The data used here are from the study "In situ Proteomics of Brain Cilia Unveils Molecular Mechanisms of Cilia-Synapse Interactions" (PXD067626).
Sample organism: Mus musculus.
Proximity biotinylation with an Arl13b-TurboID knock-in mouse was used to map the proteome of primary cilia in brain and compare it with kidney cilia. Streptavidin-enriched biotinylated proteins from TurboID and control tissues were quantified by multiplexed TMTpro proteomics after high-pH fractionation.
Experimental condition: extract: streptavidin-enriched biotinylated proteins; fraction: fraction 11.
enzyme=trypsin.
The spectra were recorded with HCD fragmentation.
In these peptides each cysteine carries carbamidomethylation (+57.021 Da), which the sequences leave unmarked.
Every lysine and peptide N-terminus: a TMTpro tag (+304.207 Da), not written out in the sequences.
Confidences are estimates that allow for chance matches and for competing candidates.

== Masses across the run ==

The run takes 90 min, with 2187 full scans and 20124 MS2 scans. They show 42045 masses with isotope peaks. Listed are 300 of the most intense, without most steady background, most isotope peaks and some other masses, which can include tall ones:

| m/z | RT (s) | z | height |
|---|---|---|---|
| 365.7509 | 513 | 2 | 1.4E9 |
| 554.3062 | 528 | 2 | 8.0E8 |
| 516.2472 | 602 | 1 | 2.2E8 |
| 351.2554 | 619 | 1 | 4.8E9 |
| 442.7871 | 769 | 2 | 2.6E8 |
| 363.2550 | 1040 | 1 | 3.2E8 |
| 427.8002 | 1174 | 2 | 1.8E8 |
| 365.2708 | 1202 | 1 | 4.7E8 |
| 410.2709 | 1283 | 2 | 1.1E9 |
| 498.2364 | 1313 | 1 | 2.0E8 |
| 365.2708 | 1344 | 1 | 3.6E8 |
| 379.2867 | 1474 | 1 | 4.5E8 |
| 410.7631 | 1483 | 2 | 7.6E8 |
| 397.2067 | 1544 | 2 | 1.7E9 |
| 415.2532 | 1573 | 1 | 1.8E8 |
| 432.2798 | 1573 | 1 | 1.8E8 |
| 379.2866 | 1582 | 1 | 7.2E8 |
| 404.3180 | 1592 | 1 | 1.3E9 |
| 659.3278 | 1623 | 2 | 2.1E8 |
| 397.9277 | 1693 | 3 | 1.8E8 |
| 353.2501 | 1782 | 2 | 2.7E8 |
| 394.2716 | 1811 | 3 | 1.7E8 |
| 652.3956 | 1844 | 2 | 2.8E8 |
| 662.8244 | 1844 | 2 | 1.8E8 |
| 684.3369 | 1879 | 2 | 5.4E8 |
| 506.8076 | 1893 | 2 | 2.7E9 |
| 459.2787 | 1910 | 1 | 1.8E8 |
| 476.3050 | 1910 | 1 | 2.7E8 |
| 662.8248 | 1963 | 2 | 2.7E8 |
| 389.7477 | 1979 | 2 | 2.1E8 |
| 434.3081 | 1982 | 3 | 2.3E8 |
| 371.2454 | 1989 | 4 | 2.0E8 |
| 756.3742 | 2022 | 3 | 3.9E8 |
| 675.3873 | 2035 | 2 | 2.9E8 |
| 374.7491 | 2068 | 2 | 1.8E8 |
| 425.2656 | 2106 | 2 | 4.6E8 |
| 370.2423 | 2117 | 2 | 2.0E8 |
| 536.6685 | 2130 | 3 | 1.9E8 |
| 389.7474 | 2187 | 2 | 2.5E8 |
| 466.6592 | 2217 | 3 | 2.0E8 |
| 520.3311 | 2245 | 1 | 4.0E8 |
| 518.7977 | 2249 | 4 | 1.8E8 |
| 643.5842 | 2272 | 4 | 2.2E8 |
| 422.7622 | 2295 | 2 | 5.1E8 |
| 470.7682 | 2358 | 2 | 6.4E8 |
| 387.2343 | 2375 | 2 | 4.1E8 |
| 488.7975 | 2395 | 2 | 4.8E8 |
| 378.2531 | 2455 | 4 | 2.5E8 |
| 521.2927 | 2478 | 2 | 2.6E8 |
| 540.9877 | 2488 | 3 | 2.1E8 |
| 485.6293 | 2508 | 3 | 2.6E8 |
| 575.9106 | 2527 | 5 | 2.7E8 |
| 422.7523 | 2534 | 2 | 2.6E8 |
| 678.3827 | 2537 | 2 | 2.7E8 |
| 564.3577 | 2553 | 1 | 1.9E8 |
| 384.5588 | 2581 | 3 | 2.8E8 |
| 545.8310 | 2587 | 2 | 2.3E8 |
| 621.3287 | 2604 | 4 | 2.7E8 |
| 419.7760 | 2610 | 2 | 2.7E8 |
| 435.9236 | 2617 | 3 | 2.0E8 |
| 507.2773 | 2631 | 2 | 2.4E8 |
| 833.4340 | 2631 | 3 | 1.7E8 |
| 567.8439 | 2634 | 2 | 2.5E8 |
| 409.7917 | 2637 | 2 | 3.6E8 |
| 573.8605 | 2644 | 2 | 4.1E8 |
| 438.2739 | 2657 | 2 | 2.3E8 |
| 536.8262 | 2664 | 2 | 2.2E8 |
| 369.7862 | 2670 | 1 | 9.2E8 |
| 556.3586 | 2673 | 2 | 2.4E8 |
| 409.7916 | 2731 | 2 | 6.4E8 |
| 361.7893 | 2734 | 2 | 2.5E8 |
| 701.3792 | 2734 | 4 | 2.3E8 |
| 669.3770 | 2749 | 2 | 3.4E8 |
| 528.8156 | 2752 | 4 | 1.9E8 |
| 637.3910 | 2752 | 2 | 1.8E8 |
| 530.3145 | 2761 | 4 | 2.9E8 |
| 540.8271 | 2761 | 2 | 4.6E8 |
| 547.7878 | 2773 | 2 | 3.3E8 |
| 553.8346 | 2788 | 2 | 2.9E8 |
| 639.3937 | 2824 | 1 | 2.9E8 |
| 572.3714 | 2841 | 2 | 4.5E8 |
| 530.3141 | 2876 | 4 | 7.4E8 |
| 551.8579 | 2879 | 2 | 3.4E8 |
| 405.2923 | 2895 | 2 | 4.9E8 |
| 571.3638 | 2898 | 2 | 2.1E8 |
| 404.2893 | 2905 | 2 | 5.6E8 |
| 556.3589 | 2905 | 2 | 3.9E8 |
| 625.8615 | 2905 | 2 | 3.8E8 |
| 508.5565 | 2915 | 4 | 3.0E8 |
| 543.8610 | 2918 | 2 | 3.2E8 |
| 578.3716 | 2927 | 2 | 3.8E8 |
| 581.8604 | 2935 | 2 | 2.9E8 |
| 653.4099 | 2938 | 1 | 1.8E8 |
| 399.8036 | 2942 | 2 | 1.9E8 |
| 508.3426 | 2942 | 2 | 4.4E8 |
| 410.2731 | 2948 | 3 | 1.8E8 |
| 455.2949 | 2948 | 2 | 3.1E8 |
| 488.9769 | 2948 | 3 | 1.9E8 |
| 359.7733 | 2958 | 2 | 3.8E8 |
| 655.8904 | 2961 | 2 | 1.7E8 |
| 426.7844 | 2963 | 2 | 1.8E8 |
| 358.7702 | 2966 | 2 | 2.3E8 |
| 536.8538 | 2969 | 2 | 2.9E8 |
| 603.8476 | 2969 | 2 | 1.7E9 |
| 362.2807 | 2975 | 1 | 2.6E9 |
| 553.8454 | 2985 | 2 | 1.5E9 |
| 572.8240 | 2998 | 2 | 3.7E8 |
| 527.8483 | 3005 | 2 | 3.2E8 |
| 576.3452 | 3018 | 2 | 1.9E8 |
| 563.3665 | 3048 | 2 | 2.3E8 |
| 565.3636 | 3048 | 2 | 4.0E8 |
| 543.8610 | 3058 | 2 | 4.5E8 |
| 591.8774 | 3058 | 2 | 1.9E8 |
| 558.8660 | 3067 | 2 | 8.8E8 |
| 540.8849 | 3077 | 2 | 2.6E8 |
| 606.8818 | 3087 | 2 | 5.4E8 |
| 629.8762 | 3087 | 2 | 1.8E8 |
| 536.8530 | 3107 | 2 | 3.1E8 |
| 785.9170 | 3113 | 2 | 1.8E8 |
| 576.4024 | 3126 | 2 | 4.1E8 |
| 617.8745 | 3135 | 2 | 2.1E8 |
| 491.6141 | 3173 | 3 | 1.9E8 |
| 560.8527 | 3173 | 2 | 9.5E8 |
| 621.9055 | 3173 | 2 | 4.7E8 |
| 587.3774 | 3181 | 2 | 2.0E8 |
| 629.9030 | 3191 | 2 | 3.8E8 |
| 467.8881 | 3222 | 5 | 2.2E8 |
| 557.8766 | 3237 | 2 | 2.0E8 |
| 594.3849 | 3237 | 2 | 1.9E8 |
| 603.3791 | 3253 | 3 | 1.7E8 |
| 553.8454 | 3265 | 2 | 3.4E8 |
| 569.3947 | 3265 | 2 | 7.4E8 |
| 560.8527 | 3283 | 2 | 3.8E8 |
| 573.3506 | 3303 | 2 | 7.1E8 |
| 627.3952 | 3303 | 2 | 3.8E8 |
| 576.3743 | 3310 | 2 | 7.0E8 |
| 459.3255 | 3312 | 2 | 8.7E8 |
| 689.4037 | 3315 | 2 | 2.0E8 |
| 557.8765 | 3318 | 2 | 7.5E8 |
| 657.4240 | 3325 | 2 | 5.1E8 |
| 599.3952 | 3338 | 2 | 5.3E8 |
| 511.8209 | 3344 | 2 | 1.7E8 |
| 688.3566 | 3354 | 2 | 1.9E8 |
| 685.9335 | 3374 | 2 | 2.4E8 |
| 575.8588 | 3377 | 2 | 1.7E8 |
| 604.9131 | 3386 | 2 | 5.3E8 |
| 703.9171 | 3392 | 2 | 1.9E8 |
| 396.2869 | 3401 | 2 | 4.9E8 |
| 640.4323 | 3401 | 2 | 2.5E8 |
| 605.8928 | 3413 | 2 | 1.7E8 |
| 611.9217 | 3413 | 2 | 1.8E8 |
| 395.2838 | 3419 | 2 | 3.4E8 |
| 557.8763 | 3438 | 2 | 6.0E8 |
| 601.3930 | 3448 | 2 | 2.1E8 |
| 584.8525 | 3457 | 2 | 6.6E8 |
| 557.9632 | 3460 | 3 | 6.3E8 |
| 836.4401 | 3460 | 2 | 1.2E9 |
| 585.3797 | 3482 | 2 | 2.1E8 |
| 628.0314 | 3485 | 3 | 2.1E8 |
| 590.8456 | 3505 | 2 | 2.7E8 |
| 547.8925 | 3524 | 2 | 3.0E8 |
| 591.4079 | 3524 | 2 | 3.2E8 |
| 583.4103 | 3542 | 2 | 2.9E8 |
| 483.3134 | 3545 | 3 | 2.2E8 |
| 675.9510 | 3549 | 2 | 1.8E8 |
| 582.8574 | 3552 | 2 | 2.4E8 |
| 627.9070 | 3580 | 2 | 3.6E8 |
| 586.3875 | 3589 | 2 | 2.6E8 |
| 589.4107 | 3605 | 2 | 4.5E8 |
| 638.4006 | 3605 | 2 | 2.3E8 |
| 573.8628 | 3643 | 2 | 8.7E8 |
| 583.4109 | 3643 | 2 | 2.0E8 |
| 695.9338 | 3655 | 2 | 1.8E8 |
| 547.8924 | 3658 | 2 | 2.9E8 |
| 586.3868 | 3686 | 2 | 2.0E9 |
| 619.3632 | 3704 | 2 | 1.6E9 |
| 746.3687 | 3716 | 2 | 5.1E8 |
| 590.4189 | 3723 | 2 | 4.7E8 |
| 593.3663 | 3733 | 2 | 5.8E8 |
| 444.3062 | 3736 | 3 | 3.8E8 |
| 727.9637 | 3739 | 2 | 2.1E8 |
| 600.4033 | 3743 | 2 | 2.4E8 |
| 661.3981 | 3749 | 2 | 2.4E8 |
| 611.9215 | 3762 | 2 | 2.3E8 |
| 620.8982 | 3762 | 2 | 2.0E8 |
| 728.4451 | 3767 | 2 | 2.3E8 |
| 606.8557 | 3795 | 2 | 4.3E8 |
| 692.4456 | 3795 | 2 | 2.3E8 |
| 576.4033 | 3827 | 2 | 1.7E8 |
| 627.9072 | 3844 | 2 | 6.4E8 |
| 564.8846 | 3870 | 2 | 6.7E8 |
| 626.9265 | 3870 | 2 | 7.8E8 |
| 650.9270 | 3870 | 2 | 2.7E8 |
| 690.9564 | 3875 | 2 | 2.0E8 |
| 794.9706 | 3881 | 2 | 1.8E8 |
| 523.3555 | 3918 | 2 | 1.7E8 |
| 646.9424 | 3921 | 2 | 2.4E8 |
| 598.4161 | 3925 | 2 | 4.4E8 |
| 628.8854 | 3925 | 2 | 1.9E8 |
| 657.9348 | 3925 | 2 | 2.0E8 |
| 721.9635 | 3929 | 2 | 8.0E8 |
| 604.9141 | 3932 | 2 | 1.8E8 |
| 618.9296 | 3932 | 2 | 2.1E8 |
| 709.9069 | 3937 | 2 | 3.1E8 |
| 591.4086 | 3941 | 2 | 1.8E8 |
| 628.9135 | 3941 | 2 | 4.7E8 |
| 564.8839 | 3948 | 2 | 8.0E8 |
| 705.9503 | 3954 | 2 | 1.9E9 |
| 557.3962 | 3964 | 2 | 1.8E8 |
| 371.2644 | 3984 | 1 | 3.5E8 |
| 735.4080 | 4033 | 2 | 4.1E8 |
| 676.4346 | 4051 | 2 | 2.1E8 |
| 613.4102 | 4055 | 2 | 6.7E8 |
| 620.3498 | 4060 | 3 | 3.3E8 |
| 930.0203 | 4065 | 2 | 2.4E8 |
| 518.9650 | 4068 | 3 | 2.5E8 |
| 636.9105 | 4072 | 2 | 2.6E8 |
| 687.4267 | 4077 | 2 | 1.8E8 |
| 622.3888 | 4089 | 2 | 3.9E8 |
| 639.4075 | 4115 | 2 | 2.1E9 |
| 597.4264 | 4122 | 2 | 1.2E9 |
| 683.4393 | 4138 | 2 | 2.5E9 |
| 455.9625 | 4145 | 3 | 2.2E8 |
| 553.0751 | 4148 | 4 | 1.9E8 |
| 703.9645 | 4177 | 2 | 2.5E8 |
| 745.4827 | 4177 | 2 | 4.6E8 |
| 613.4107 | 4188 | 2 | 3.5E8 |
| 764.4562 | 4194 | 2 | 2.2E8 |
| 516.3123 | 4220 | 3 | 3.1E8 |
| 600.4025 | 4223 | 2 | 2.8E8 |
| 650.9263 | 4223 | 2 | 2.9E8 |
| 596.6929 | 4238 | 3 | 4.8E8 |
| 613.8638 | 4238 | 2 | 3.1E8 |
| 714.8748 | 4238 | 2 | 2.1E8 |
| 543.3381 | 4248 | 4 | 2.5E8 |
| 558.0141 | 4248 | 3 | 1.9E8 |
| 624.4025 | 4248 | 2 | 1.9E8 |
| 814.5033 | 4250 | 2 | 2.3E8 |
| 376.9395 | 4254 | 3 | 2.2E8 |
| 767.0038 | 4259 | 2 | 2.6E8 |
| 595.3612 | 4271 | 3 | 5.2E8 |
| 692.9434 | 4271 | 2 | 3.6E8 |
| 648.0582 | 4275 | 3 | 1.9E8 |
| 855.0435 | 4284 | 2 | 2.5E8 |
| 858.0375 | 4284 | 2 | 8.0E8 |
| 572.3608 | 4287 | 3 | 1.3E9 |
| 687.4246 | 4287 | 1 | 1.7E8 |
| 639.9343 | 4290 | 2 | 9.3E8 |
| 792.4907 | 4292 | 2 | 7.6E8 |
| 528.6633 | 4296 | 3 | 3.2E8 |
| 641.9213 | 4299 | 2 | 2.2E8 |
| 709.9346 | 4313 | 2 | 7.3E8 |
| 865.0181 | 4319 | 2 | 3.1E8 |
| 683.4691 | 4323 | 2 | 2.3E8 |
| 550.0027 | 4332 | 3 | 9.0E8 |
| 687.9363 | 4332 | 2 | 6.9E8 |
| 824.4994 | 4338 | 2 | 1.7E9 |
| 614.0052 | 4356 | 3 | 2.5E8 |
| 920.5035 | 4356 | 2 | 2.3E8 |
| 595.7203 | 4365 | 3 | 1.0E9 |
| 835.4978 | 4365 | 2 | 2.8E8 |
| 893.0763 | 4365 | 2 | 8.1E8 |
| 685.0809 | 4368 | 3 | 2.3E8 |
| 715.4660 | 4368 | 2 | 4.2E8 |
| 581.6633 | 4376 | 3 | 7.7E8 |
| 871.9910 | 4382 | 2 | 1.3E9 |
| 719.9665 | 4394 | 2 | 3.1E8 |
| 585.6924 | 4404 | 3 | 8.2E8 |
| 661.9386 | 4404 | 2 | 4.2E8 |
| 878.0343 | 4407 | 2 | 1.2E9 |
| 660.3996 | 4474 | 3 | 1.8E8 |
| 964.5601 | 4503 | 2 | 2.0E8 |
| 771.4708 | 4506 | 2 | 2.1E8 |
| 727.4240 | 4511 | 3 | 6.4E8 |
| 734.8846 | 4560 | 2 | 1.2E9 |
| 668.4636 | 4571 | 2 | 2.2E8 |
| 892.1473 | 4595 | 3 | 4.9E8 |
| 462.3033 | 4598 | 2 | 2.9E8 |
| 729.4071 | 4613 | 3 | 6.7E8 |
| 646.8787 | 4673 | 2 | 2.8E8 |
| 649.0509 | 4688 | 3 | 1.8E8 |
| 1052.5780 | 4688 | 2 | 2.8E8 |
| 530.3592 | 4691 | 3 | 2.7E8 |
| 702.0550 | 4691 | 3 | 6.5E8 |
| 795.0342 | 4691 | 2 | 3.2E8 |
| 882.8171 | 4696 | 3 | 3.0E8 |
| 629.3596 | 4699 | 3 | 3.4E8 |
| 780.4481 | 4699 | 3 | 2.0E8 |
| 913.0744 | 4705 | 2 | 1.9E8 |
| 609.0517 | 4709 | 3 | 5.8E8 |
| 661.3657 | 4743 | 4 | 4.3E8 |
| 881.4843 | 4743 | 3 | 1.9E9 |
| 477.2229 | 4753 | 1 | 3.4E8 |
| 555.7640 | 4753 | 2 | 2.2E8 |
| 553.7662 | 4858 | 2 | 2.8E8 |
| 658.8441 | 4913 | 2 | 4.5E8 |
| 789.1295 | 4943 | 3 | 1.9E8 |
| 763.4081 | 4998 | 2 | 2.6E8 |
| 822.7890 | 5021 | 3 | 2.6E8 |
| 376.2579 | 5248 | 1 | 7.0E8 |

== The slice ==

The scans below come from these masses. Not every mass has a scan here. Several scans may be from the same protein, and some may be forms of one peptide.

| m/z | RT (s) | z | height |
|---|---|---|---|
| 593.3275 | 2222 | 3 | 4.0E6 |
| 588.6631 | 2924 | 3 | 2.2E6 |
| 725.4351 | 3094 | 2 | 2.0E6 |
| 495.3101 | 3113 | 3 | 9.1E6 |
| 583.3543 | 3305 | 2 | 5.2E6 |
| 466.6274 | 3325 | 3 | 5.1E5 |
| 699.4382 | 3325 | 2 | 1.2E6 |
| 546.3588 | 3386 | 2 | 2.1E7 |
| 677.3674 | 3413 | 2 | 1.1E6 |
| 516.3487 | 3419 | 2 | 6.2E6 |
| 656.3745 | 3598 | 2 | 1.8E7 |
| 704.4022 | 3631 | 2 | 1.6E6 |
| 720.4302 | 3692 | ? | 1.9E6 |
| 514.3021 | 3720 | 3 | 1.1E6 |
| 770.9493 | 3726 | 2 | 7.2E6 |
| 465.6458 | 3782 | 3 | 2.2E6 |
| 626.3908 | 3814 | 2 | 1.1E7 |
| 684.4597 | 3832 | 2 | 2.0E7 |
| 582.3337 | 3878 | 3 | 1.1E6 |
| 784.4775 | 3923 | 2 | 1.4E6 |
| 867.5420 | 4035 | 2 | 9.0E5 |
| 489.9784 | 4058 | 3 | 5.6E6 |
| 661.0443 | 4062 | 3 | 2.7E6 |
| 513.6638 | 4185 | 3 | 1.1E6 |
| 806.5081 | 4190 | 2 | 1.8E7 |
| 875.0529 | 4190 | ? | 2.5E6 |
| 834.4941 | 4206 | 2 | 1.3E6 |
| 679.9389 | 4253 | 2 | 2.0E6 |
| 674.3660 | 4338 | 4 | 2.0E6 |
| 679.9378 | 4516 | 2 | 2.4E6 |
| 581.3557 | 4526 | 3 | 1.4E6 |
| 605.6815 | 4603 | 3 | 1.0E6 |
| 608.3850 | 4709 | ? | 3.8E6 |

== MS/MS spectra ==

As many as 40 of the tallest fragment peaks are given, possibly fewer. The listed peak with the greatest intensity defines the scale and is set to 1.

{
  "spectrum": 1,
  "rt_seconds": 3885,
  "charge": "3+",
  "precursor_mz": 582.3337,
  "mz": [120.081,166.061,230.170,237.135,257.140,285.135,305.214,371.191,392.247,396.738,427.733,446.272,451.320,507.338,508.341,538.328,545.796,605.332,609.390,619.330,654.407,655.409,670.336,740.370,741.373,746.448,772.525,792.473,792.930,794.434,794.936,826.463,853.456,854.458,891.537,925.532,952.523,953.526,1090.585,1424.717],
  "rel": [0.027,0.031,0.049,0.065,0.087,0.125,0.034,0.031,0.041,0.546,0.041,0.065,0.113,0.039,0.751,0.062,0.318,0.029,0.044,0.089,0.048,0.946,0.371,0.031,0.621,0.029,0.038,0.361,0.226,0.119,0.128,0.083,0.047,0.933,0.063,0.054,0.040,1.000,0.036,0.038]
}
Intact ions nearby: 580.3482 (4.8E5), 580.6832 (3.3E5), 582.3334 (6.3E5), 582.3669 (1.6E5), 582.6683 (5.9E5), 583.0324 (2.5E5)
What it could be:
#1 SYDALVHFGK [high, 99%]
Peak assignments:
451.320 → y1
508.341 → y2
655.409 → y3
792.473 → y4
396.738 → y4++
891.537 → y5
446.272 → y5++
538.328 → y7++
392.247 → b1
670.336 → b3
741.373 → b4
854.458 → b5
953.526 → b6
1090.585 → b7
545.796 → b7++
619.330 → b8++
826.463 → a5
925.532 → a6
237.135 → int(VH)
257.140 → int(HF-CO)
285.135 → int(HF)
120.081 → imm. F
305.214 → intact tag

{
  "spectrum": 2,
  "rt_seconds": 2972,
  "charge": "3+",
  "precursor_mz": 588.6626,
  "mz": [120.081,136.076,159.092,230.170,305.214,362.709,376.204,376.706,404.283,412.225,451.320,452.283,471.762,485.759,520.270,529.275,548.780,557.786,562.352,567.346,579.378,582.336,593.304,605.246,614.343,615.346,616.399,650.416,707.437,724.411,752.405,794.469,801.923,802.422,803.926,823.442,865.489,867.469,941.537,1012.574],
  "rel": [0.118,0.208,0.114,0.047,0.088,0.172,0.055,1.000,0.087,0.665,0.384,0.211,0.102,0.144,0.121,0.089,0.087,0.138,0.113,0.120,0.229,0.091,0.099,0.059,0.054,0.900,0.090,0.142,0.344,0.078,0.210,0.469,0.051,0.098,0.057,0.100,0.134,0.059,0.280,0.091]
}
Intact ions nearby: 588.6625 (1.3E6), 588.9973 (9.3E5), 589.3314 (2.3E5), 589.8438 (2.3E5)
What it could be:
#1 FYHAFSGAQK [high, 99%]
Peak assignments:
451.320 → y1
579.378 → y2
650.416 → y3
707.437 → y4
794.469 → y5
941.537 → y6
1012.574 → y7
452.283 → b1
615.346 → b2
752.405 → b3
376.706 → b3++
823.442 → b4
412.225 → b4++
485.759 → b5++
529.275 → b6++
557.786 → b7++
593.304 → b8++
562.352 → y2-NH3
520.270 → b6-H2O++
548.780 → b7-H2O++
724.411 → a3
120.081 → imm. F
136.076 → imm. Y
305.214 → intact tag

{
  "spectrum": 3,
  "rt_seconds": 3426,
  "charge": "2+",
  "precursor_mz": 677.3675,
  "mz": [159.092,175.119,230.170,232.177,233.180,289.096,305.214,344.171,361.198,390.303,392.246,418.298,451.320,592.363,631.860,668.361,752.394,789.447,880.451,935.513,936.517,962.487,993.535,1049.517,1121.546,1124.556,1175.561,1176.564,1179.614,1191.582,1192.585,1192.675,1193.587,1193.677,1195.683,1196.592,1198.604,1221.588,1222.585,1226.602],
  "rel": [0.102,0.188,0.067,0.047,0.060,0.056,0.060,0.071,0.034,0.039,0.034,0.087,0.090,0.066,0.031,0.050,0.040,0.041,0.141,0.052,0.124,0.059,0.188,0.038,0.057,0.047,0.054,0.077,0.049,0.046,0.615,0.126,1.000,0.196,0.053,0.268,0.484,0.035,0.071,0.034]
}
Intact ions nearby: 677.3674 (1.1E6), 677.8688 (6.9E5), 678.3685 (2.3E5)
What it could be:
#1 SSLCQLWR [high, 99%]
Peak assignments:
175.119 → y1
361.198 → y2
962.487 → y7
392.246 → b1
592.363 → b3
752.394 → b4
880.451 → b5
993.535 → b6
1179.614 → b7
344.171 → y2-NH3
668.361 → precursor-H2O++
159.092 → imm. W
305.214 → intact tag

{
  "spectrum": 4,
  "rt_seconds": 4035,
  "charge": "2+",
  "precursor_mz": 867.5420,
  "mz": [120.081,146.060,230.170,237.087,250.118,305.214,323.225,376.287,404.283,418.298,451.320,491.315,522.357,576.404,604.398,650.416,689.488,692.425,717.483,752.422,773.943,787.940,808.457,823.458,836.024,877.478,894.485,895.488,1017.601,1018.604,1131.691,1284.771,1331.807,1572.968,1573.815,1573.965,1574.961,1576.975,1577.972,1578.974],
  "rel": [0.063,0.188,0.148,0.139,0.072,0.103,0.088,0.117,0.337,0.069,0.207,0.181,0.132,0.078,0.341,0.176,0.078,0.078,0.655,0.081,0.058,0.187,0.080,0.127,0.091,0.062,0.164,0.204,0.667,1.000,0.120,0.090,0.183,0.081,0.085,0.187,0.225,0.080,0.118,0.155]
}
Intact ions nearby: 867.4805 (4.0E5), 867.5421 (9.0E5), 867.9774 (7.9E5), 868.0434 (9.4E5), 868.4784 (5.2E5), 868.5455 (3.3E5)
What it could be:
#1 VSLLPGGGVGAAK [high, 99%]
Peak assignments:
451.320 → y1
522.357 → y2
650.416 → y4
1017.601 → y9
404.283 → b1
491.315 → b2
604.398 → b3
717.483 → b4
376.287 → a1
576.404 → a3
689.488 → a4
305.214 → intact tag

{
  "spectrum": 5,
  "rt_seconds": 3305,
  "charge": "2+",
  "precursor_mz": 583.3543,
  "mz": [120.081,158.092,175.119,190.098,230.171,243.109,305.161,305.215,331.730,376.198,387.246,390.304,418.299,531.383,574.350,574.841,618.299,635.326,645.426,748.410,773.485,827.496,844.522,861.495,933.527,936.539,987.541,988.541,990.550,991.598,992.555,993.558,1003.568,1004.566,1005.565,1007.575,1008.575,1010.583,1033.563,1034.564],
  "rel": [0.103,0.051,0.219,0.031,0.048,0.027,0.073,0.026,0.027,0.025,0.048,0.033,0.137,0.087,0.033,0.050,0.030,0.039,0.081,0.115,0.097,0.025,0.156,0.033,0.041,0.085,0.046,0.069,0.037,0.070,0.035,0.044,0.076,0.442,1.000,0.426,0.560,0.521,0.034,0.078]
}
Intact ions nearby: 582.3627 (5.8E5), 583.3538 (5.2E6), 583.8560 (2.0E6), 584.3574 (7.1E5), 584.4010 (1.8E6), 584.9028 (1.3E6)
What it could be:
#1 LLNQAFR [high, 99%]
Peak assignments:
175.119 → y1
635.326 → y5
748.410 → y6
418.299 → b1
531.383 → b2
645.426 → b3
773.485 → b4
844.522 → b5
991.598 → b6
158.092 → y1-NH3
305.161 → y2-NH3
376.198 → y3-NH3
618.299 → y5-NH3
827.496 → b5-NH3
390.304 → a1
574.350 → precursor-H2O++
574.841 → precursor-NH3++
120.081 → imm. F
305.215 → intact tag

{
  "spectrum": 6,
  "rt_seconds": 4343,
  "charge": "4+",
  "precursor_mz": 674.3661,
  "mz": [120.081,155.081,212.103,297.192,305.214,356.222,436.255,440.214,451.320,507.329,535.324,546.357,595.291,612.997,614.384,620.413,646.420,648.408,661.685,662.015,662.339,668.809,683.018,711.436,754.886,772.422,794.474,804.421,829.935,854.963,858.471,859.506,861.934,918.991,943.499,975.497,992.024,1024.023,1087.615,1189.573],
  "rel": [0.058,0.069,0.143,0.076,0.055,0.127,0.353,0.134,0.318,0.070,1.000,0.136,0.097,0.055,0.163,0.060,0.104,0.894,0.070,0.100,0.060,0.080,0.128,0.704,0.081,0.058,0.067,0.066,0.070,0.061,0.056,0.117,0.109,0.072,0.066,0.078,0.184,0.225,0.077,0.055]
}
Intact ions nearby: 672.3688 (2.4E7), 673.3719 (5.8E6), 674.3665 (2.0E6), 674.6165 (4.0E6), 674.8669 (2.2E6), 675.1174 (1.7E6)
What it could be:
#1 MVIPGGIDVHTHFQM[+15.9949]PYK [high, 99%]
Peak assignments:
451.320 → y1
614.384 → y2
711.436 → y3
356.222 → y3++
858.471 → y4
754.886 → y9++
804.421 → y10++
861.934 → y11++
975.497 → y14++
1024.023 → y15++
683.018 → y15+++
436.255 → b1
535.324 → b2
648.408 → b3
859.506 → b6
1087.615 → b8
854.963 → b13++
918.991 → b14++
612.997 → b14+++
662.015 → b15+++
794.474 → y4-CH4SO
829.935 → y11-CH4SO++
943.499 → y14-CH4SO++
992.024 → y15-CH4SO++
772.422 → b12-H2O++
507.329 → a2
620.413 → a3
155.081 → int(PG)
212.103 → int(PGG)
440.214 → int(PGGID)
120.081 → imm. F
305.214 → intact tag

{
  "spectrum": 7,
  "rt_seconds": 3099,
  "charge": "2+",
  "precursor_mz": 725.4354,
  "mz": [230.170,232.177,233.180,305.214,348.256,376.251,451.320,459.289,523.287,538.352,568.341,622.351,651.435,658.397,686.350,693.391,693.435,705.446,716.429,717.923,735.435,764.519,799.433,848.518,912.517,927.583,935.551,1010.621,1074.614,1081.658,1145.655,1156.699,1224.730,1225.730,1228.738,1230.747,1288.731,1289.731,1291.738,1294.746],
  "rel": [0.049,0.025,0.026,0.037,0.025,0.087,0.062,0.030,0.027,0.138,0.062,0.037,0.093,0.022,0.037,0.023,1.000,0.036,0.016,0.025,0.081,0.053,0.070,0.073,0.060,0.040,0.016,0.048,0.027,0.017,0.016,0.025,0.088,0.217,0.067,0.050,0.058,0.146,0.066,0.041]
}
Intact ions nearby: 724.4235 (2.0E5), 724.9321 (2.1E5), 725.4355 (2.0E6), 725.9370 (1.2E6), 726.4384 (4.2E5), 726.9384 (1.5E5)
What it could be:
#1 AM[+15.9949]YLISK [high, 99%]
Peak assignments:
451.320 → y1
538.352 → y2
651.435 → y3
764.519 → y4
927.583 → y5
1074.614 → y6
376.251 → b1
523.287 → b2
686.350 → b3
799.433 → b4
912.517 → b5
1010.621 → y6-CH4SO
459.289 → b2-CH4SO
622.351 → b3-CH4SO
735.435 → b4-CH4SO
848.518 → b5-CH4SO
935.551 → b6-CH4SO
348.256 → a1
693.435 → precursor-CH4SO++
716.429 → precursor-H2O++
305.214 → intact tag

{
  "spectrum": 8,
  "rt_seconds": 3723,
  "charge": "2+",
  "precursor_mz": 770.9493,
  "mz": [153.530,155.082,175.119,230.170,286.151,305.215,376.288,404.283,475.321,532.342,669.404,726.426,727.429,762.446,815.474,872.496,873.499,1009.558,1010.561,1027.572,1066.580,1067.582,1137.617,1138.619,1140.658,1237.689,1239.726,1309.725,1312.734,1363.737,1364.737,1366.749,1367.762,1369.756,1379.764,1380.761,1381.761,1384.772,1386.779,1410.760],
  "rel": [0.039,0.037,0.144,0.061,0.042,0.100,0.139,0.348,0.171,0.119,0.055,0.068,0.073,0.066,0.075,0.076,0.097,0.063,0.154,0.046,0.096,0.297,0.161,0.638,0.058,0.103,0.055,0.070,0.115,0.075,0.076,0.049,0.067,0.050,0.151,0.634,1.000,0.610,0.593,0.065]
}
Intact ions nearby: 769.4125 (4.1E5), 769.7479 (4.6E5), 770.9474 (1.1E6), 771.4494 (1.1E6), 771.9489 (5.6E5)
What it could be:
#1 VAGPWGPGLVQR [high, 99%]
Peak assignments:
175.119 → y1
669.404 → y6
726.426 → y7
1009.558 → y9
1066.580 → y10
1137.617 → y11
404.283 → b1
475.321 → b2
532.342 → b3
815.474 → b5
872.496 → b6
286.151 → y2-NH3
376.288 → a1
305.215 → intact tag

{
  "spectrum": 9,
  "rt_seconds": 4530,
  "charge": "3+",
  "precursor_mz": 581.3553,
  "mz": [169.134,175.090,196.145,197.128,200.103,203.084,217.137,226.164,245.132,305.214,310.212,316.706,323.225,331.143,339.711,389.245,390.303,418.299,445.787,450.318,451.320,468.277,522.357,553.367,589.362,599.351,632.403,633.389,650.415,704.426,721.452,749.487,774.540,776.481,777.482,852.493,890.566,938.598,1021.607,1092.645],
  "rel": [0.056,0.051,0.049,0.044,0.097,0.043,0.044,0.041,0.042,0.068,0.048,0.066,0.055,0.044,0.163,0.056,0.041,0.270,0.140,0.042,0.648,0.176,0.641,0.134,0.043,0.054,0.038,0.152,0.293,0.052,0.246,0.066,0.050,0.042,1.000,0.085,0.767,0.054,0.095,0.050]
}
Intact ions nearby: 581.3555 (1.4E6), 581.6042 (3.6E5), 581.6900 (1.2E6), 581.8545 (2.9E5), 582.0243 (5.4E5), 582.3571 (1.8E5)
What it could be:
#1 YIPVLMAQAK [high, 99%]
Peak assignments:
451.320 → y1
226.164 → y1++
522.357 → y2
650.415 → y3
721.452 → y4
852.493 → y5
468.277 → b1
777.482 → b4
890.566 → b5
1021.607 → b6
1092.645 → b7
632.403 → y3-H2O
633.389 → y3-NH3
704.426 → y4-NH3
553.367 → a2
749.487 → a4
169.134 → int(PV-CO)
175.090 → int(MA-CO)
197.128 → int(PV)
200.103 → int(AQ)
203.084 → int(MA)
217.137 → int(LM-CO)
245.132 → int(LM)
310.212 → int(IPV)
331.143 → int(MAQ)
305.214 → intact tag

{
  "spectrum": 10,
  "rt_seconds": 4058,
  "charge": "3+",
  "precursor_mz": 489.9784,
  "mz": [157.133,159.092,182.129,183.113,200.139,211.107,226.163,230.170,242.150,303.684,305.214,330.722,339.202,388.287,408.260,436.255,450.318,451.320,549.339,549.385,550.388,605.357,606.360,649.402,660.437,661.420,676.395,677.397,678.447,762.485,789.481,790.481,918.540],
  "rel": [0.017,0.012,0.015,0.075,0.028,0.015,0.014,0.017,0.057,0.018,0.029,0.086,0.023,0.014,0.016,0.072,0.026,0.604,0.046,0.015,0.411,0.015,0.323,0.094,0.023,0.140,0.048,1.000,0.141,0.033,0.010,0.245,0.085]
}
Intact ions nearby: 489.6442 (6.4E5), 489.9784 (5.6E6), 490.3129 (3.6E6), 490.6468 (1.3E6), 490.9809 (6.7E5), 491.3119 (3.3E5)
What it could be:
#1 MLGAIQVK [high, 99%]
Peak assignments:
451.320 → y1
226.163 → y1++
550.388 → y2
678.447 → y3
436.255 → b1
549.339 → b2
606.360 → b3
677.397 → b4
790.481 → b5
918.540 → b6
660.437 → y3-H2O
661.420 → y3-NH3
408.260 → a1
649.402 → a4
762.485 → a5
242.150 → int(IQ)
305.214 → intact tag

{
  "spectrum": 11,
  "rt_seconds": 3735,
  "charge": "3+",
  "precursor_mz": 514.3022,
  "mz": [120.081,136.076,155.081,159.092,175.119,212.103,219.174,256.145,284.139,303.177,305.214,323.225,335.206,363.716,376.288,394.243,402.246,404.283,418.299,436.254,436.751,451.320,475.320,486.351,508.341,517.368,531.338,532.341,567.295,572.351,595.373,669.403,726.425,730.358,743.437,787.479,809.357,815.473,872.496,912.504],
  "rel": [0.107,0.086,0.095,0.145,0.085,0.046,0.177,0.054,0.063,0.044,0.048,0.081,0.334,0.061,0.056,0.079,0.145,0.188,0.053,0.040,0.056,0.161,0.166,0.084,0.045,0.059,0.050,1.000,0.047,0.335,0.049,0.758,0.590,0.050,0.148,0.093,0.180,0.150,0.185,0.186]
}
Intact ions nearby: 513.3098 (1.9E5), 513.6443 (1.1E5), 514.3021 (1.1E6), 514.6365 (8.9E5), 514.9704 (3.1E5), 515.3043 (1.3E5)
Same neutral mass as scan 8, in a different charge state and at about the same time. Shared peaks include that scan's b1, b2, b3, b5, b6, y1, y6 and y7.
What it could be:
#1 VAGPWGPGLVQR [high, 99%]
Peak assignments:
175.119 → y1
303.177 → y2
402.246 → y3
572.351 → y5
669.403 → y6
335.206 → y6++
726.425 → y7
363.716 → y7++
912.504 → y8
404.283 → b1
475.320 → b2
532.341 → b3
815.473 → b5
872.496 → b6
376.288 → a1
787.479 → a5
155.081 → int(GP)
212.103 → int(GPG)
256.145 → int(PW-CO)
284.139 → int(PW)
159.092 → imm. W
305.214 → intact tag

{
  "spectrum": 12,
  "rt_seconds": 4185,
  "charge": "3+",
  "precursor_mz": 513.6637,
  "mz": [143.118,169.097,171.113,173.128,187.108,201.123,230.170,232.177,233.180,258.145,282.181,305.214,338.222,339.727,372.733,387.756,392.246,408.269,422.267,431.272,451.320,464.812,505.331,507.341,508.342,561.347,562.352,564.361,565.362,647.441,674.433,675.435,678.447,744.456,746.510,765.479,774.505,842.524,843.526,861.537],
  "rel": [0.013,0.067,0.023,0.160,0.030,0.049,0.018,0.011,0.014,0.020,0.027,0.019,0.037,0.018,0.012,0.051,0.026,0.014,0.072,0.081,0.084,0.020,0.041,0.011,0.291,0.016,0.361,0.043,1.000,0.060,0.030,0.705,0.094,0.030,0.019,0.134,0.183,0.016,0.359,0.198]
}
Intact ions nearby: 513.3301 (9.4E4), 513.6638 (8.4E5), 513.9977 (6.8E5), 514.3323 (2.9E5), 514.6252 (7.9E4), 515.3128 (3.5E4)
What it could be:
#1 SLGLVSLGGK [high, 99%]
Peak assignments:
451.320 → y1
508.342 → y2
565.362 → y3
678.447 → y4
339.727 → y4++
765.479 → y5
392.246 → b1
505.331 → b2
562.352 → b3
675.435 → b4
774.505 → b5
861.537 → b6
843.526 → b6-H2O
647.441 → a4
746.510 → a5
143.118 → int(LG-CO)
169.097 → int(VS-H2O)
171.113 → int(LG)
173.128 → int(SL-CO)
187.108 → int(VS)
201.123 → int(SL)
258.145 → int(SLG)
305.214 → intact tag

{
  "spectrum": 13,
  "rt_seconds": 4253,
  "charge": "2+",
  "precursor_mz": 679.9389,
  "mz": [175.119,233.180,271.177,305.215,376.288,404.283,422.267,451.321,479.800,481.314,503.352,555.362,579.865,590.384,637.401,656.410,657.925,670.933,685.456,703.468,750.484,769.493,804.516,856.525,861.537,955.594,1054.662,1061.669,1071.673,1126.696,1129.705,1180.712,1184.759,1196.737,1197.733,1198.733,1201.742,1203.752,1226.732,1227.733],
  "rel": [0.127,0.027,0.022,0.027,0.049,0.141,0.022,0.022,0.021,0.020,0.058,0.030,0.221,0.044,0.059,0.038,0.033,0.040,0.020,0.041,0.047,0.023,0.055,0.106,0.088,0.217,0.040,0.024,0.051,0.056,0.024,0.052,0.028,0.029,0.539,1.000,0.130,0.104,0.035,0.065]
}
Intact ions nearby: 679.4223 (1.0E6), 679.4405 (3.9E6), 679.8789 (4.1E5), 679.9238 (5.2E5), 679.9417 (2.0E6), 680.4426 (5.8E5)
What it could be:
#1 VVSITGPLIR [high, 99%]
Peak assignments:
175.119 → y1
555.362 → y5
656.410 → y6
769.493 → y7
856.525 → y8
955.594 → y9
404.283 → b1
503.352 → b2
590.384 → b3
703.468 → b4
804.516 → b5
861.537 → b6
1071.673 → b8
1184.759 → b9
271.177 → y2-NH3
481.314 → y4-NH3
685.456 → b4-H2O
376.288 → a1
670.933 → precursor-H2O++
305.215 → intact tag

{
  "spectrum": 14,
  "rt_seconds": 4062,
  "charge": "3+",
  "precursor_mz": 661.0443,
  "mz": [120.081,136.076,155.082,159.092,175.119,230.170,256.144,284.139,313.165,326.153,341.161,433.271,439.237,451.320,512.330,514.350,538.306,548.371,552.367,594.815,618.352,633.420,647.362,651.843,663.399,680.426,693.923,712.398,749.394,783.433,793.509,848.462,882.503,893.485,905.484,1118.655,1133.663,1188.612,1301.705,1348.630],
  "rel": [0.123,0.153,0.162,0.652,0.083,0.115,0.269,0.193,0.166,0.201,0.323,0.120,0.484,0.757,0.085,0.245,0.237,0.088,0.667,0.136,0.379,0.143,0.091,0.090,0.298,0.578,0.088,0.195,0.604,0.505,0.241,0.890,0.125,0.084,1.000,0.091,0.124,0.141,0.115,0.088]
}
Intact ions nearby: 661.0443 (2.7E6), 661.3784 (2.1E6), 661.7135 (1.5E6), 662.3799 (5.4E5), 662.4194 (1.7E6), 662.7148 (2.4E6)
What it could be:
#1 QANMVGPWIQTK [high, 99%]
Peak assignments:
451.320 → y1
552.367 → y2
680.426 → y3
793.509 → y4
1133.663 → y7
433.271 → b1
618.352 → b3
749.394 → b4
848.462 → b5
905.484 → b6
1188.612 → b8
1301.705 → b9
663.399 → y3-NH3
155.082 → int(GP)
256.144 → int(PW-CO)
284.139 → int(PW)
341.161 → int(GPW)
159.092 → imm. W

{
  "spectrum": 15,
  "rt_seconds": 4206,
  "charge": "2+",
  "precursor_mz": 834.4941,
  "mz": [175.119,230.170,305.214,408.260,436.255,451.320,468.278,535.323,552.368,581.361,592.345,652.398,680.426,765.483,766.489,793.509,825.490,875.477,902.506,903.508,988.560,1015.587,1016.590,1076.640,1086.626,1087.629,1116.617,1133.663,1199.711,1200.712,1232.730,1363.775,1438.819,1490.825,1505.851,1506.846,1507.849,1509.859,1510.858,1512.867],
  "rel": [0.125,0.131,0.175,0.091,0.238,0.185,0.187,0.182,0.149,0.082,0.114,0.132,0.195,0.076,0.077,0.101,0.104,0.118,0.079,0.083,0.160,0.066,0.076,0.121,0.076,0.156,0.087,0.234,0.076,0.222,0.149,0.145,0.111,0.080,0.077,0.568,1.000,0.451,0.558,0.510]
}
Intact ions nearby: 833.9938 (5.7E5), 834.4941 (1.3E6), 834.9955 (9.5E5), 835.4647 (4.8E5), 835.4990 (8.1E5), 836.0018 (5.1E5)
Relative to scan 14, this peptide measures about 313.14 Da lighter. Recurring here: that scan's y1, y2, y3, y4 and y7. Shifted by that mass: scan 14's b4 to 436.255 (b1 here), b5 to 535.323 (b2 here), b6 to 592.345 (b3 here), b8 to 875.477 (b5 here), b9 to 988.560 (b6 here).
What it could be:
#1 MVGPWIQTK [high, 99%]
Peak assignments:
451.320 → y1
552.368 → y2
680.426 → y3
793.509 → y4
1076.640 → y6
1133.663 → y7
1232.730 → y8
436.255 → b1
535.323 → b2
592.345 → b3
875.477 → b5
988.560 → b6
1116.617 → b7
408.260 → a1
825.490 → precursor-H2O++
305.214 → intact tag

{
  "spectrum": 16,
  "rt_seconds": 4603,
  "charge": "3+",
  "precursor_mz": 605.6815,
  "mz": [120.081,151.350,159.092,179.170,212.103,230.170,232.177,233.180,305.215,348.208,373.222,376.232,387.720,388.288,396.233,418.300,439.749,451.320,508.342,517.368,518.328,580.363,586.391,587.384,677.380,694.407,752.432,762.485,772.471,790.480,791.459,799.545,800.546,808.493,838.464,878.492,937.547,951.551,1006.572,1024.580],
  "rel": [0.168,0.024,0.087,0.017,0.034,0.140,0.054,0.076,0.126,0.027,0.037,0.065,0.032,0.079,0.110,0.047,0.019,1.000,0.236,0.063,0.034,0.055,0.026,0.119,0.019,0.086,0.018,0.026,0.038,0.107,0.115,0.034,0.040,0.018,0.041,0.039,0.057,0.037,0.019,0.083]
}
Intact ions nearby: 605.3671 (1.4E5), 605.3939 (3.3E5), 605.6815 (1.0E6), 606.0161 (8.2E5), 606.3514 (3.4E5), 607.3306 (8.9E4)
What it could be:
#1 LVSWFSPNEK [high, 99%]
Peak assignments:
451.320 → y1
580.363 → y2
694.407 → y3
791.459 → y4
396.233 → y4++
878.492 → y5
439.749 → y5++
418.300 → b1
517.368 → b2
790.480 → b4
937.547 → b5
1024.580 → b6
677.380 → y3-NH3
387.720 → y4-NH3++
586.391 → b3-H2O
772.471 → b4-H2O
1006.572 → b6-H2O
762.485 → a4
212.103 → int(PN)
120.081 → imm. F
159.092 → imm. W
305.215 → intact tag

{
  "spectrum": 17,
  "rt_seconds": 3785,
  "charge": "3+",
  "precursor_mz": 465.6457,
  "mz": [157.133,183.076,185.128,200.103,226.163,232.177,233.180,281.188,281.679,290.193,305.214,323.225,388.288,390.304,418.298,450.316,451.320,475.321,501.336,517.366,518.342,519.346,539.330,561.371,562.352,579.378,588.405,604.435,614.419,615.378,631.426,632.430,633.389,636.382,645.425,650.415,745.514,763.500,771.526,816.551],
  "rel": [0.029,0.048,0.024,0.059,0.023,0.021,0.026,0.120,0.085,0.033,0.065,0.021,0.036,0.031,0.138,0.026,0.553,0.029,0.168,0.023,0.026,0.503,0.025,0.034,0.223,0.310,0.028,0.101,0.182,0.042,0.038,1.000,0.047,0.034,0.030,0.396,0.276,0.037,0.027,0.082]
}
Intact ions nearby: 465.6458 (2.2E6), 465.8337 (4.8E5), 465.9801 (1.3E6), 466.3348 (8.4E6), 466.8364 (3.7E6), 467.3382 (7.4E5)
What it could be:
#1 LTIIAQK [high, 98%]
Peak assignments:
451.320 → y1
226.163 → y1++
579.378 → y2
290.193 → y2++
650.415 → y3
763.500 → y4
418.298 → b1
519.346 → b2
632.430 → b3
745.514 → b4
816.551 → b5
561.371 → y2-H2O
562.352 → y2-NH3
281.679 → y2-NH3++
633.389 → y3-NH3
501.336 → b2-H2O
614.419 → b3-H2O
390.304 → a1
604.435 → a3
157.133 → int(IA-CO)
185.128 → int(IA)
200.103 → int(AQ)
305.214 → intact tag

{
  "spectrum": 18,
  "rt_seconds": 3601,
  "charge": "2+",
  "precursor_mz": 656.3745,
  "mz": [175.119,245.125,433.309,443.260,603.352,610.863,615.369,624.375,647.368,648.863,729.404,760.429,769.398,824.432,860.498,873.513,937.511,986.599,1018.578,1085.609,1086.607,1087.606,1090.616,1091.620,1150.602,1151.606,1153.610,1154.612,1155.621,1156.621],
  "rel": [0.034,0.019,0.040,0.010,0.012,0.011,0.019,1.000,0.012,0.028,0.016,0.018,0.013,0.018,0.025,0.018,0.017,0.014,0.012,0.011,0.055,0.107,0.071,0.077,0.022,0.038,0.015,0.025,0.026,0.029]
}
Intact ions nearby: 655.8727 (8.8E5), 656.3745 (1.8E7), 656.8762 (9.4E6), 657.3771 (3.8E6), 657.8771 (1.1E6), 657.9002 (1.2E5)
What it could be:
#1 M[+15.9949]VSWIISR [fairly high, 90%]
Peak assignments:
175.119 → y1
860.498 → y7
824.432 → b4
937.511 → b5
245.125 → y2-NH3
760.429 → b4-CH4SO
873.513 → b5-CH4SO
986.599 → b6-CH4SO
624.375 → precursor-CH4SO++
647.368 → precursor-H2O++

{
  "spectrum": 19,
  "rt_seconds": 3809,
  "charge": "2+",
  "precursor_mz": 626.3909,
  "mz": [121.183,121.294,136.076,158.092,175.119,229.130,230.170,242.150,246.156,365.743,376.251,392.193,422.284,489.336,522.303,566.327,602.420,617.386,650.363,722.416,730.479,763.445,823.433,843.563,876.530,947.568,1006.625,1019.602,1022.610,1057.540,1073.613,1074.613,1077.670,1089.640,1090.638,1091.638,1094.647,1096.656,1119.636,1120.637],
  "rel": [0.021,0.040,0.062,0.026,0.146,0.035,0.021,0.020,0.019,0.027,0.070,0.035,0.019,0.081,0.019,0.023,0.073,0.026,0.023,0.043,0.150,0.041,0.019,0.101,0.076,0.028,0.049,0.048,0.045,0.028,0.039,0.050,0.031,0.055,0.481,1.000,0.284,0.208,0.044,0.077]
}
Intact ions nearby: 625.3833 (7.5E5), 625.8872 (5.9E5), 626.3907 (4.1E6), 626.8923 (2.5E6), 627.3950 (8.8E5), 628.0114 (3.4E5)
What it could be:
#1 ALIQLYAR [high, 99%]
Peak assignments:
175.119 → y1
246.156 → y2
522.303 → y4
650.363 → y5
763.445 → y6
876.530 → y7
376.251 → b1
489.336 → b2
602.420 → b3
730.479 → b4
843.563 → b5
1006.625 → b6
1077.670 → b7
158.092 → y1-NH3
229.130 → y2-NH3
392.193 → y3-NH3
617.386 → precursor-H2O++
136.076 → imm. Y

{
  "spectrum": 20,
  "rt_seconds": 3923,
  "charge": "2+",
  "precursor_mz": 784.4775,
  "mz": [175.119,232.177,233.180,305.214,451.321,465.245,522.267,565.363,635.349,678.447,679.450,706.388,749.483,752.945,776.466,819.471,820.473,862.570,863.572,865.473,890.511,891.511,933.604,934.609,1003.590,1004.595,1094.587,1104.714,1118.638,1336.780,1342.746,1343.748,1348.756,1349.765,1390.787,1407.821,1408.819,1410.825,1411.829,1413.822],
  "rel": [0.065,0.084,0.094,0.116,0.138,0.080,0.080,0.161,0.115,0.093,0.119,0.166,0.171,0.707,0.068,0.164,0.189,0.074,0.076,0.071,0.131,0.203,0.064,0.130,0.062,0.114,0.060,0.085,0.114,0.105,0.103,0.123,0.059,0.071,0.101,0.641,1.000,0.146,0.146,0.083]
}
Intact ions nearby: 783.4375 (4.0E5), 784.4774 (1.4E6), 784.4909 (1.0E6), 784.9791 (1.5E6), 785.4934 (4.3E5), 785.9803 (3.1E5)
What it could be:
#1 CGLALALNK [high, 99%]
Peak assignments:
451.321 → y1
565.363 → y2
678.447 → y3
749.483 → y4
862.570 → y5
933.604 → y6
465.245 → b1
522.267 → b2
635.349 → b3
706.388 → b4
819.471 → b5
890.511 → b6
1003.590 → b7
305.214 → intact tag
863.572 → y5 isotope

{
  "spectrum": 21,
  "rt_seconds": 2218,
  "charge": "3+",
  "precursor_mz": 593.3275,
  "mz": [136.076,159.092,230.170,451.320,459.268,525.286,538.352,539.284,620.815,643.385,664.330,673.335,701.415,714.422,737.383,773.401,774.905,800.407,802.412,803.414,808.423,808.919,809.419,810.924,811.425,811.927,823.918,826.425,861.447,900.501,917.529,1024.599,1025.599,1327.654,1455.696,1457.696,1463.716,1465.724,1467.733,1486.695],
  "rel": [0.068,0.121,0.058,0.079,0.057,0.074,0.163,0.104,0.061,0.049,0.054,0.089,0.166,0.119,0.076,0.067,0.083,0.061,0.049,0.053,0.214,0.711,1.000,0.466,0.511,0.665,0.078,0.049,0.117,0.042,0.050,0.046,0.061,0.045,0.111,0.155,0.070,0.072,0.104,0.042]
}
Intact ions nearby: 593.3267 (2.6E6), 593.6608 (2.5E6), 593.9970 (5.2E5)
What it could be:
#1 RAQAWCYSK [high, 99%]
Peak assignments:
451.320 → y1
538.352 → y2
701.415 → y3
861.447 → y4
917.529 → b5
459.268 → b5++
539.284 → b6++
620.815 → b7++
1327.654 → b8
664.330 → b8++
643.385 → b3-NH3
714.422 → b4-NH3
900.501 → b5-NH3
136.076 → imm. Y
159.092 → imm. W

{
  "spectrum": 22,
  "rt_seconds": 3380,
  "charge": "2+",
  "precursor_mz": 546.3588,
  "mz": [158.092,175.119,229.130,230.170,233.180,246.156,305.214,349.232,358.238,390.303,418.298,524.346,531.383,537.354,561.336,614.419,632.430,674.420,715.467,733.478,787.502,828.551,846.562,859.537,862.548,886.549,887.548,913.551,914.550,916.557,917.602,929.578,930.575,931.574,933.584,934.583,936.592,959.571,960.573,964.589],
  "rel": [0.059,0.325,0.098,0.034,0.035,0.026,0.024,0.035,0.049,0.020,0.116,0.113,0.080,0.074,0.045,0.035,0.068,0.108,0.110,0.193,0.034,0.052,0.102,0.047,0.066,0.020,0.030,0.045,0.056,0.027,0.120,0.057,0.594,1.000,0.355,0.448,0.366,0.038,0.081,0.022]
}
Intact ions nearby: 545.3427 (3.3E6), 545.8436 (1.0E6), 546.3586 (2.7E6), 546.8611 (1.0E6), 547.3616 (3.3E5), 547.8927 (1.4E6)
What it could be:
#1 LLTTIAR [high, 99%]
Peak assignments:
175.119 → y1
246.156 → y2
561.336 → y5
674.420 → y6
418.298 → b1
531.383 → b2
632.430 → b3
733.478 → b4
846.562 → b5
917.602 → b6
158.092 → y1-NH3
229.130 → y2-NH3
614.419 → b3-H2O
715.467 → b4-H2O
828.551 → b5-H2O
390.303 → a1
537.354 → precursor-H2O++
305.214 → intact tag

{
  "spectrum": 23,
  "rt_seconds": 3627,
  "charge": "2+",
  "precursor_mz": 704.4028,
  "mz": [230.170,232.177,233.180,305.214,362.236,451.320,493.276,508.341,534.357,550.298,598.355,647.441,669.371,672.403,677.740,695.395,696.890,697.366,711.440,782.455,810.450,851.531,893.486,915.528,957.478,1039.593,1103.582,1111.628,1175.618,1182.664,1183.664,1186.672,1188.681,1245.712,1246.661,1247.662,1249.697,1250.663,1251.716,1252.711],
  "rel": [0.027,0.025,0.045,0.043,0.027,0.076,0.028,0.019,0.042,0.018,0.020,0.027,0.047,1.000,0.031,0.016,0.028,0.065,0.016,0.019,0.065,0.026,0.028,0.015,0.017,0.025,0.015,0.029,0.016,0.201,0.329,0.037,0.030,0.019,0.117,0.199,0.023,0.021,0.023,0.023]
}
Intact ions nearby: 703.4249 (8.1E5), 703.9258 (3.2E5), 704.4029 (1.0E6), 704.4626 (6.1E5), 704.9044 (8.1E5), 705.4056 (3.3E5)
What it could be:
#1 GMGFLM[+15.9949]K [fairly high, 90%]
Peak assignments:
451.320 → y1
598.355 → y2
711.440 → y3
915.528 → y5
362.236 → b1
493.276 → b2
550.298 → b3
697.366 → b4
810.450 → b5
957.478 → b6
534.357 → y2-CH4SO
647.441 → y3-CH4SO
851.531 → y5-CH4SO
893.486 → b6-CH4SO
669.371 → a4
782.455 → a5
672.403 → precursor-CH4SO++
695.395 → precursor-H2O++
305.214 → intact tag

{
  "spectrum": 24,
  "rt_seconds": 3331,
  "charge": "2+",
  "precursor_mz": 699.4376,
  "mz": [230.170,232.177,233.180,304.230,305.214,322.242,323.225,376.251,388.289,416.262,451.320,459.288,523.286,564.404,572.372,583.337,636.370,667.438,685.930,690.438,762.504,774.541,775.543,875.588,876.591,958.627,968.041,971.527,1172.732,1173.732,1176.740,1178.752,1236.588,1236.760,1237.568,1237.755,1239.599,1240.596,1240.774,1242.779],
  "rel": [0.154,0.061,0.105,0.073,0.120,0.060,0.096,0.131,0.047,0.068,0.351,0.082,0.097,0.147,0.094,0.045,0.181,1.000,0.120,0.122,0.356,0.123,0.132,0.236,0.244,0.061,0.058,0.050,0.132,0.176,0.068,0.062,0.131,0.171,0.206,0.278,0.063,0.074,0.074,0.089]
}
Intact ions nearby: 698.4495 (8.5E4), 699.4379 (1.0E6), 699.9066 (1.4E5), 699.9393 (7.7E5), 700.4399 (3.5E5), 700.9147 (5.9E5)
What it could be:
#1 AM[+15.9949]LPTLK [high, 99%]
Peak assignments:
451.320 → y1
564.404 → y2
762.504 → y4
875.588 → y5
376.251 → b1
523.286 → b2
636.370 → b3
958.627 → y6-CH4SO
459.288 → b2-CH4SO
572.372 → b3-CH4SO
667.438 → precursor-CH4SO++
690.438 → precursor-H2O++
305.214 → intact tag
876.591 → y5 isotope

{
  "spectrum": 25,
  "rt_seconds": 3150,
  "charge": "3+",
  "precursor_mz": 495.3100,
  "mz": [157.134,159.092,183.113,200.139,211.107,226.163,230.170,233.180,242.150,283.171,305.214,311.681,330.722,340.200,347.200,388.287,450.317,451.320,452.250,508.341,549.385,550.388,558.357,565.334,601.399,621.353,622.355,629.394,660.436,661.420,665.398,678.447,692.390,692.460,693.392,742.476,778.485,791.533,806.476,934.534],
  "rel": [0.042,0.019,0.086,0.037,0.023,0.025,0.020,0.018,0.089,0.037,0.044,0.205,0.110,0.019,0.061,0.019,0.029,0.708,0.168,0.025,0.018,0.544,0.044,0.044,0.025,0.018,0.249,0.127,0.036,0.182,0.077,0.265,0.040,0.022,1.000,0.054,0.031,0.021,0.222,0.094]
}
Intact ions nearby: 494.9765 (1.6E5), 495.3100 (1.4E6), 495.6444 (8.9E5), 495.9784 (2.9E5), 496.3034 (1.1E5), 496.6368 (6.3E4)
Against scan 10, this peptide measures about 15.99 Da heavier. The peaks in common include that scan's y1, y1++, y2 and y3. Shifted by that mass: scan 10's b1 to 452.250, b2 to 565.334, b3 to 622.355, b4 to 693.392, b5 to 806.476.
What it could be:
#1 M[+15.9949]LGAIQVK [high, 99%]
Peak assignments:
451.320 → y1
226.163 → y1++
550.388 → y2
678.447 → y3
791.533 → y4
452.250 → b1
565.334 → b2
622.355 → b3
693.392 → b4
806.476 → b5
934.534 → b6
660.436 → y3-H2O
661.420 → y3-NH3
558.357 → b3-CH4SO
629.394 → b4-CH4SO
742.476 → b5-CH4SO
665.398 → a4
778.485 → a5
242.150 → int(IQ)
305.214 → intact tag

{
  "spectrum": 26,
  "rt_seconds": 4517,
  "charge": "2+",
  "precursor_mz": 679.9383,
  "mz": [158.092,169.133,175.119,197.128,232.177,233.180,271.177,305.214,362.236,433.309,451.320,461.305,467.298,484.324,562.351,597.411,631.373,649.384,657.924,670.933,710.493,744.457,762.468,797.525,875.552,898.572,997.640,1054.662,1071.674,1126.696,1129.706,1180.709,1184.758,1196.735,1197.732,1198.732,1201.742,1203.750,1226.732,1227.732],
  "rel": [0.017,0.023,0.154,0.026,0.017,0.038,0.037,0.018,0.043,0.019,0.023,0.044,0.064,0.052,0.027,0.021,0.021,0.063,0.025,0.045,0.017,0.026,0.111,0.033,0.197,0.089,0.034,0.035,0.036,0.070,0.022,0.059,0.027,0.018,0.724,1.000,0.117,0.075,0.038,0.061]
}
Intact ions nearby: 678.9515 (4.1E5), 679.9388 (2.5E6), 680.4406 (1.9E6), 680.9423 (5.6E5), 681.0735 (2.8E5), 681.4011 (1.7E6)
What it could be:
#1 GVTSILPVLR [high, 99%]
Peak assignments:
175.119 → y1
484.324 → y4
597.411 → y5
710.493 → y6
797.525 → y7
898.572 → y8
997.640 → y9
362.236 → b1
461.305 → b2
562.351 → b3
649.384 → b4
762.468 → b5
875.552 → b6
1071.674 → b8
1184.758 → b9
158.092 → y1-NH3
271.177 → y2-NH3
467.298 → y4-NH3
631.373 → b4-H2O
744.457 → b5-H2O
433.309 → a2
670.933 → precursor-H2O++
305.214 → intact tag

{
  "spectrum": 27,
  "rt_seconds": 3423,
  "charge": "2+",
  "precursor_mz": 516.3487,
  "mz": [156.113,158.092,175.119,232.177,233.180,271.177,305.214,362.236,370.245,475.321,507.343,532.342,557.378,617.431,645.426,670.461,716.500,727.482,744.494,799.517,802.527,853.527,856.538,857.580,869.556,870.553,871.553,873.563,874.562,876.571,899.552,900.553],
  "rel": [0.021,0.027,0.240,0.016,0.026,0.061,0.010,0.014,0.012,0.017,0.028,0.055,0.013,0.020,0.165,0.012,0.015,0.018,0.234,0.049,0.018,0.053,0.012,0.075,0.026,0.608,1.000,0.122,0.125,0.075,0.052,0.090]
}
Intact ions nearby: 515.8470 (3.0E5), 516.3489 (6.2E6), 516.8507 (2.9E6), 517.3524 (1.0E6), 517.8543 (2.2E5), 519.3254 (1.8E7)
What it could be:
#1 GLGLVIR [medium, 75%]
#2 GLGIVLR [very low, 20%]
Leucine and isoleucine cannot be told apart here.
Peak assignments, assuming the first:
175.119 → y1
557.378 → y5
670.461 → y6
362.236 → b1
475.321 → b2
532.342 → b3
645.426 → b4
744.494 → b5
857.580 → b6
158.092 → y1-NH3
271.177 → y2-NH3
370.245 → y3-NH3
617.431 → a4
716.500 → a5
507.343 → precursor-H2O++
305.214 → intact tag

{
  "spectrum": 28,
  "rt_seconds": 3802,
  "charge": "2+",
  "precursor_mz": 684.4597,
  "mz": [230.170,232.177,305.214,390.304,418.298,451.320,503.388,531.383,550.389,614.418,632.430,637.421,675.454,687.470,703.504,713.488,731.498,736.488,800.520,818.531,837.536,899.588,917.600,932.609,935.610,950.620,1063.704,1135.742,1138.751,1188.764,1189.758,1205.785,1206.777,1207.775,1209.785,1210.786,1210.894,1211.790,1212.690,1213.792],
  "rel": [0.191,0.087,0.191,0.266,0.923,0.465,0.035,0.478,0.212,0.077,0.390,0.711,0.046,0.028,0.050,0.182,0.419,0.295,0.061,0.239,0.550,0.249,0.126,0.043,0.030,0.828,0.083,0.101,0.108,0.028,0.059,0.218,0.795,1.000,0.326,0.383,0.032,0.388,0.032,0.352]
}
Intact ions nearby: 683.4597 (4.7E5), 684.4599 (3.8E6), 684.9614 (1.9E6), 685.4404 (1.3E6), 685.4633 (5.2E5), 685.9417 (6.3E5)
What it could be:
#1 IITVSVK [high, 99%]
Peak assignments:
451.320 → y1
550.389 → y2
637.421 → y3
736.488 → y4
837.536 → y5
950.620 → y6
418.298 → b1
531.383 → b2
632.430 → b3
731.498 → b4
818.531 → b5
917.600 → b6
932.609 → y6-H2O
614.418 → b3-H2O
713.488 → b4-H2O
800.520 → b5-H2O
899.588 → b6-H2O
390.304 → a1
503.388 → a2
703.504 → a4
675.454 → precursor-H2O++
305.214 → intact tag

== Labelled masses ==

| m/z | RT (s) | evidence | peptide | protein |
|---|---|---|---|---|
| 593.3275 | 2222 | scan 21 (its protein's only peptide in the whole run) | RAQAWCYSK | Rab7a (rests on one peptide) |
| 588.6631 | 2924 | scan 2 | FYHAFSGAQK | Actn4 (or a close relative) |
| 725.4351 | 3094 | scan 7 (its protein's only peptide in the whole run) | AM[+15.9949]YLISK | Ptges2 (rests on one peptide) |
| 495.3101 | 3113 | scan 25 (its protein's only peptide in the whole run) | M[+15.9949]LGAIQVK | Stxbp6 (rests on one peptide) |
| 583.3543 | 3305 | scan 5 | LLNQAFR | Hdhd2 |
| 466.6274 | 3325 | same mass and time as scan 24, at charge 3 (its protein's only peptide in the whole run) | AM[+15.9949]LPTLK | Diaph2 (rests on one peptide) |
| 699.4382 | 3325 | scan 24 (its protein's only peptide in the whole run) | AM[+15.9949]LPTLK | Diaph2 (rests on one peptide) |
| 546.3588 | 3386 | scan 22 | LLTTIAR | Actn4 (or a close relative) |
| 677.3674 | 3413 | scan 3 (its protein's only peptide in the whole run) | SSLCQLWR | Adck5 (rests on one peptide) |
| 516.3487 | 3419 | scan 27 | GLGLVIR (I or L uncertain) | Gcn1 (or a close relative) |
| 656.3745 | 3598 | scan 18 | M[+15.9949]VSWIISR | Reep1 (or a close relative) |
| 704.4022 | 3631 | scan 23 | GMGFLM[+15.9949]K | Gcn1 |
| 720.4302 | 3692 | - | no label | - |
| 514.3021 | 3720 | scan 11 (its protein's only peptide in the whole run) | VAGPWGPGLVQR | Abhd4 (rests on one peptide) |
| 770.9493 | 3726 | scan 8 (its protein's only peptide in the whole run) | VAGPWGPGLVQR | Abhd4 (rests on one peptide) |
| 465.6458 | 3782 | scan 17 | LTIIAQK | Gcn1 |
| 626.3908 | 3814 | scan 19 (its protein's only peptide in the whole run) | ALIQLYAR | Xpo7 (rests on one peptide) |
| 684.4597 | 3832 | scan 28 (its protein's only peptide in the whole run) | IITVSVK | Eif4g3 (rests on one peptide) |
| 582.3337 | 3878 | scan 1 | SYDALVHFGK | Reep1 |
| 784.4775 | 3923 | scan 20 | CGLALALNK | Gcn1 |
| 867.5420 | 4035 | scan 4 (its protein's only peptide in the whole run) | VSLLPGGGVGAAK | Arhgef11 (rests on one peptide) |
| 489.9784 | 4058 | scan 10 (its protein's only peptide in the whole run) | MLGAIQVK | Stxbp6 (rests on one peptide) |
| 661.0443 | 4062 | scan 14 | QANMVGPWIQTK | Actn4 |
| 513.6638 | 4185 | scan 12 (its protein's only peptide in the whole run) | SLGLVSLGGK | Serpinh1 (rests on one peptide) |
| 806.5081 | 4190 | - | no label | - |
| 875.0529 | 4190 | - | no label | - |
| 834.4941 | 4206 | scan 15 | MVGPWIQTK | Actn4 |
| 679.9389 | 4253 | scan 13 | VVSITGPLIR | Gcn1 |
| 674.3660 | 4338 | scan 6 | MVIPGGIDVHTHFQM[+15.9949]PYK | Dpysl3 |
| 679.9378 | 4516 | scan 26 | GVTSILPVLR | Gcn1 |
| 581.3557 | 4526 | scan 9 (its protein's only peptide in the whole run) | YIPVLMAQAK | Ift70b (or a close relative) (rests on one peptide) |
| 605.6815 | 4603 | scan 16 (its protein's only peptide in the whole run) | LVSWFSPNEK | Cd47 (or a close relative) (rests on one peptide) |
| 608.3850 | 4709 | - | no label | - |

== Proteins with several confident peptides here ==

- Scans 1 and 18: 2 peptides of Receptor expression-enhancing protein 1 (Reep1, Q8BGH4). These scans cover residues 1-8 and 114-123 of its 201 residues. 1 of the peptides could also come from a close relative.
- Scans 2, 14, 15 and 22: 4 peptides of Alpha-actinin-4 (Actn4, P57780). These scans cover residues 265-274, 658-669 and 740-746 of its 912 residues. 2 of the peptides could also come from a close relative.
- Scans 13, 17, 20, 23, 26 and 27: 6 peptides of Stalled ribosome sensor GCN1 (Gcn1, E9PVA8). These scans cover residues 353-359, 1235-1243, 2260-2269, 2286-2292, 2303-2312 and 2531-2537 of its 2671 residues. 1 of the peptides could also come from a close relative.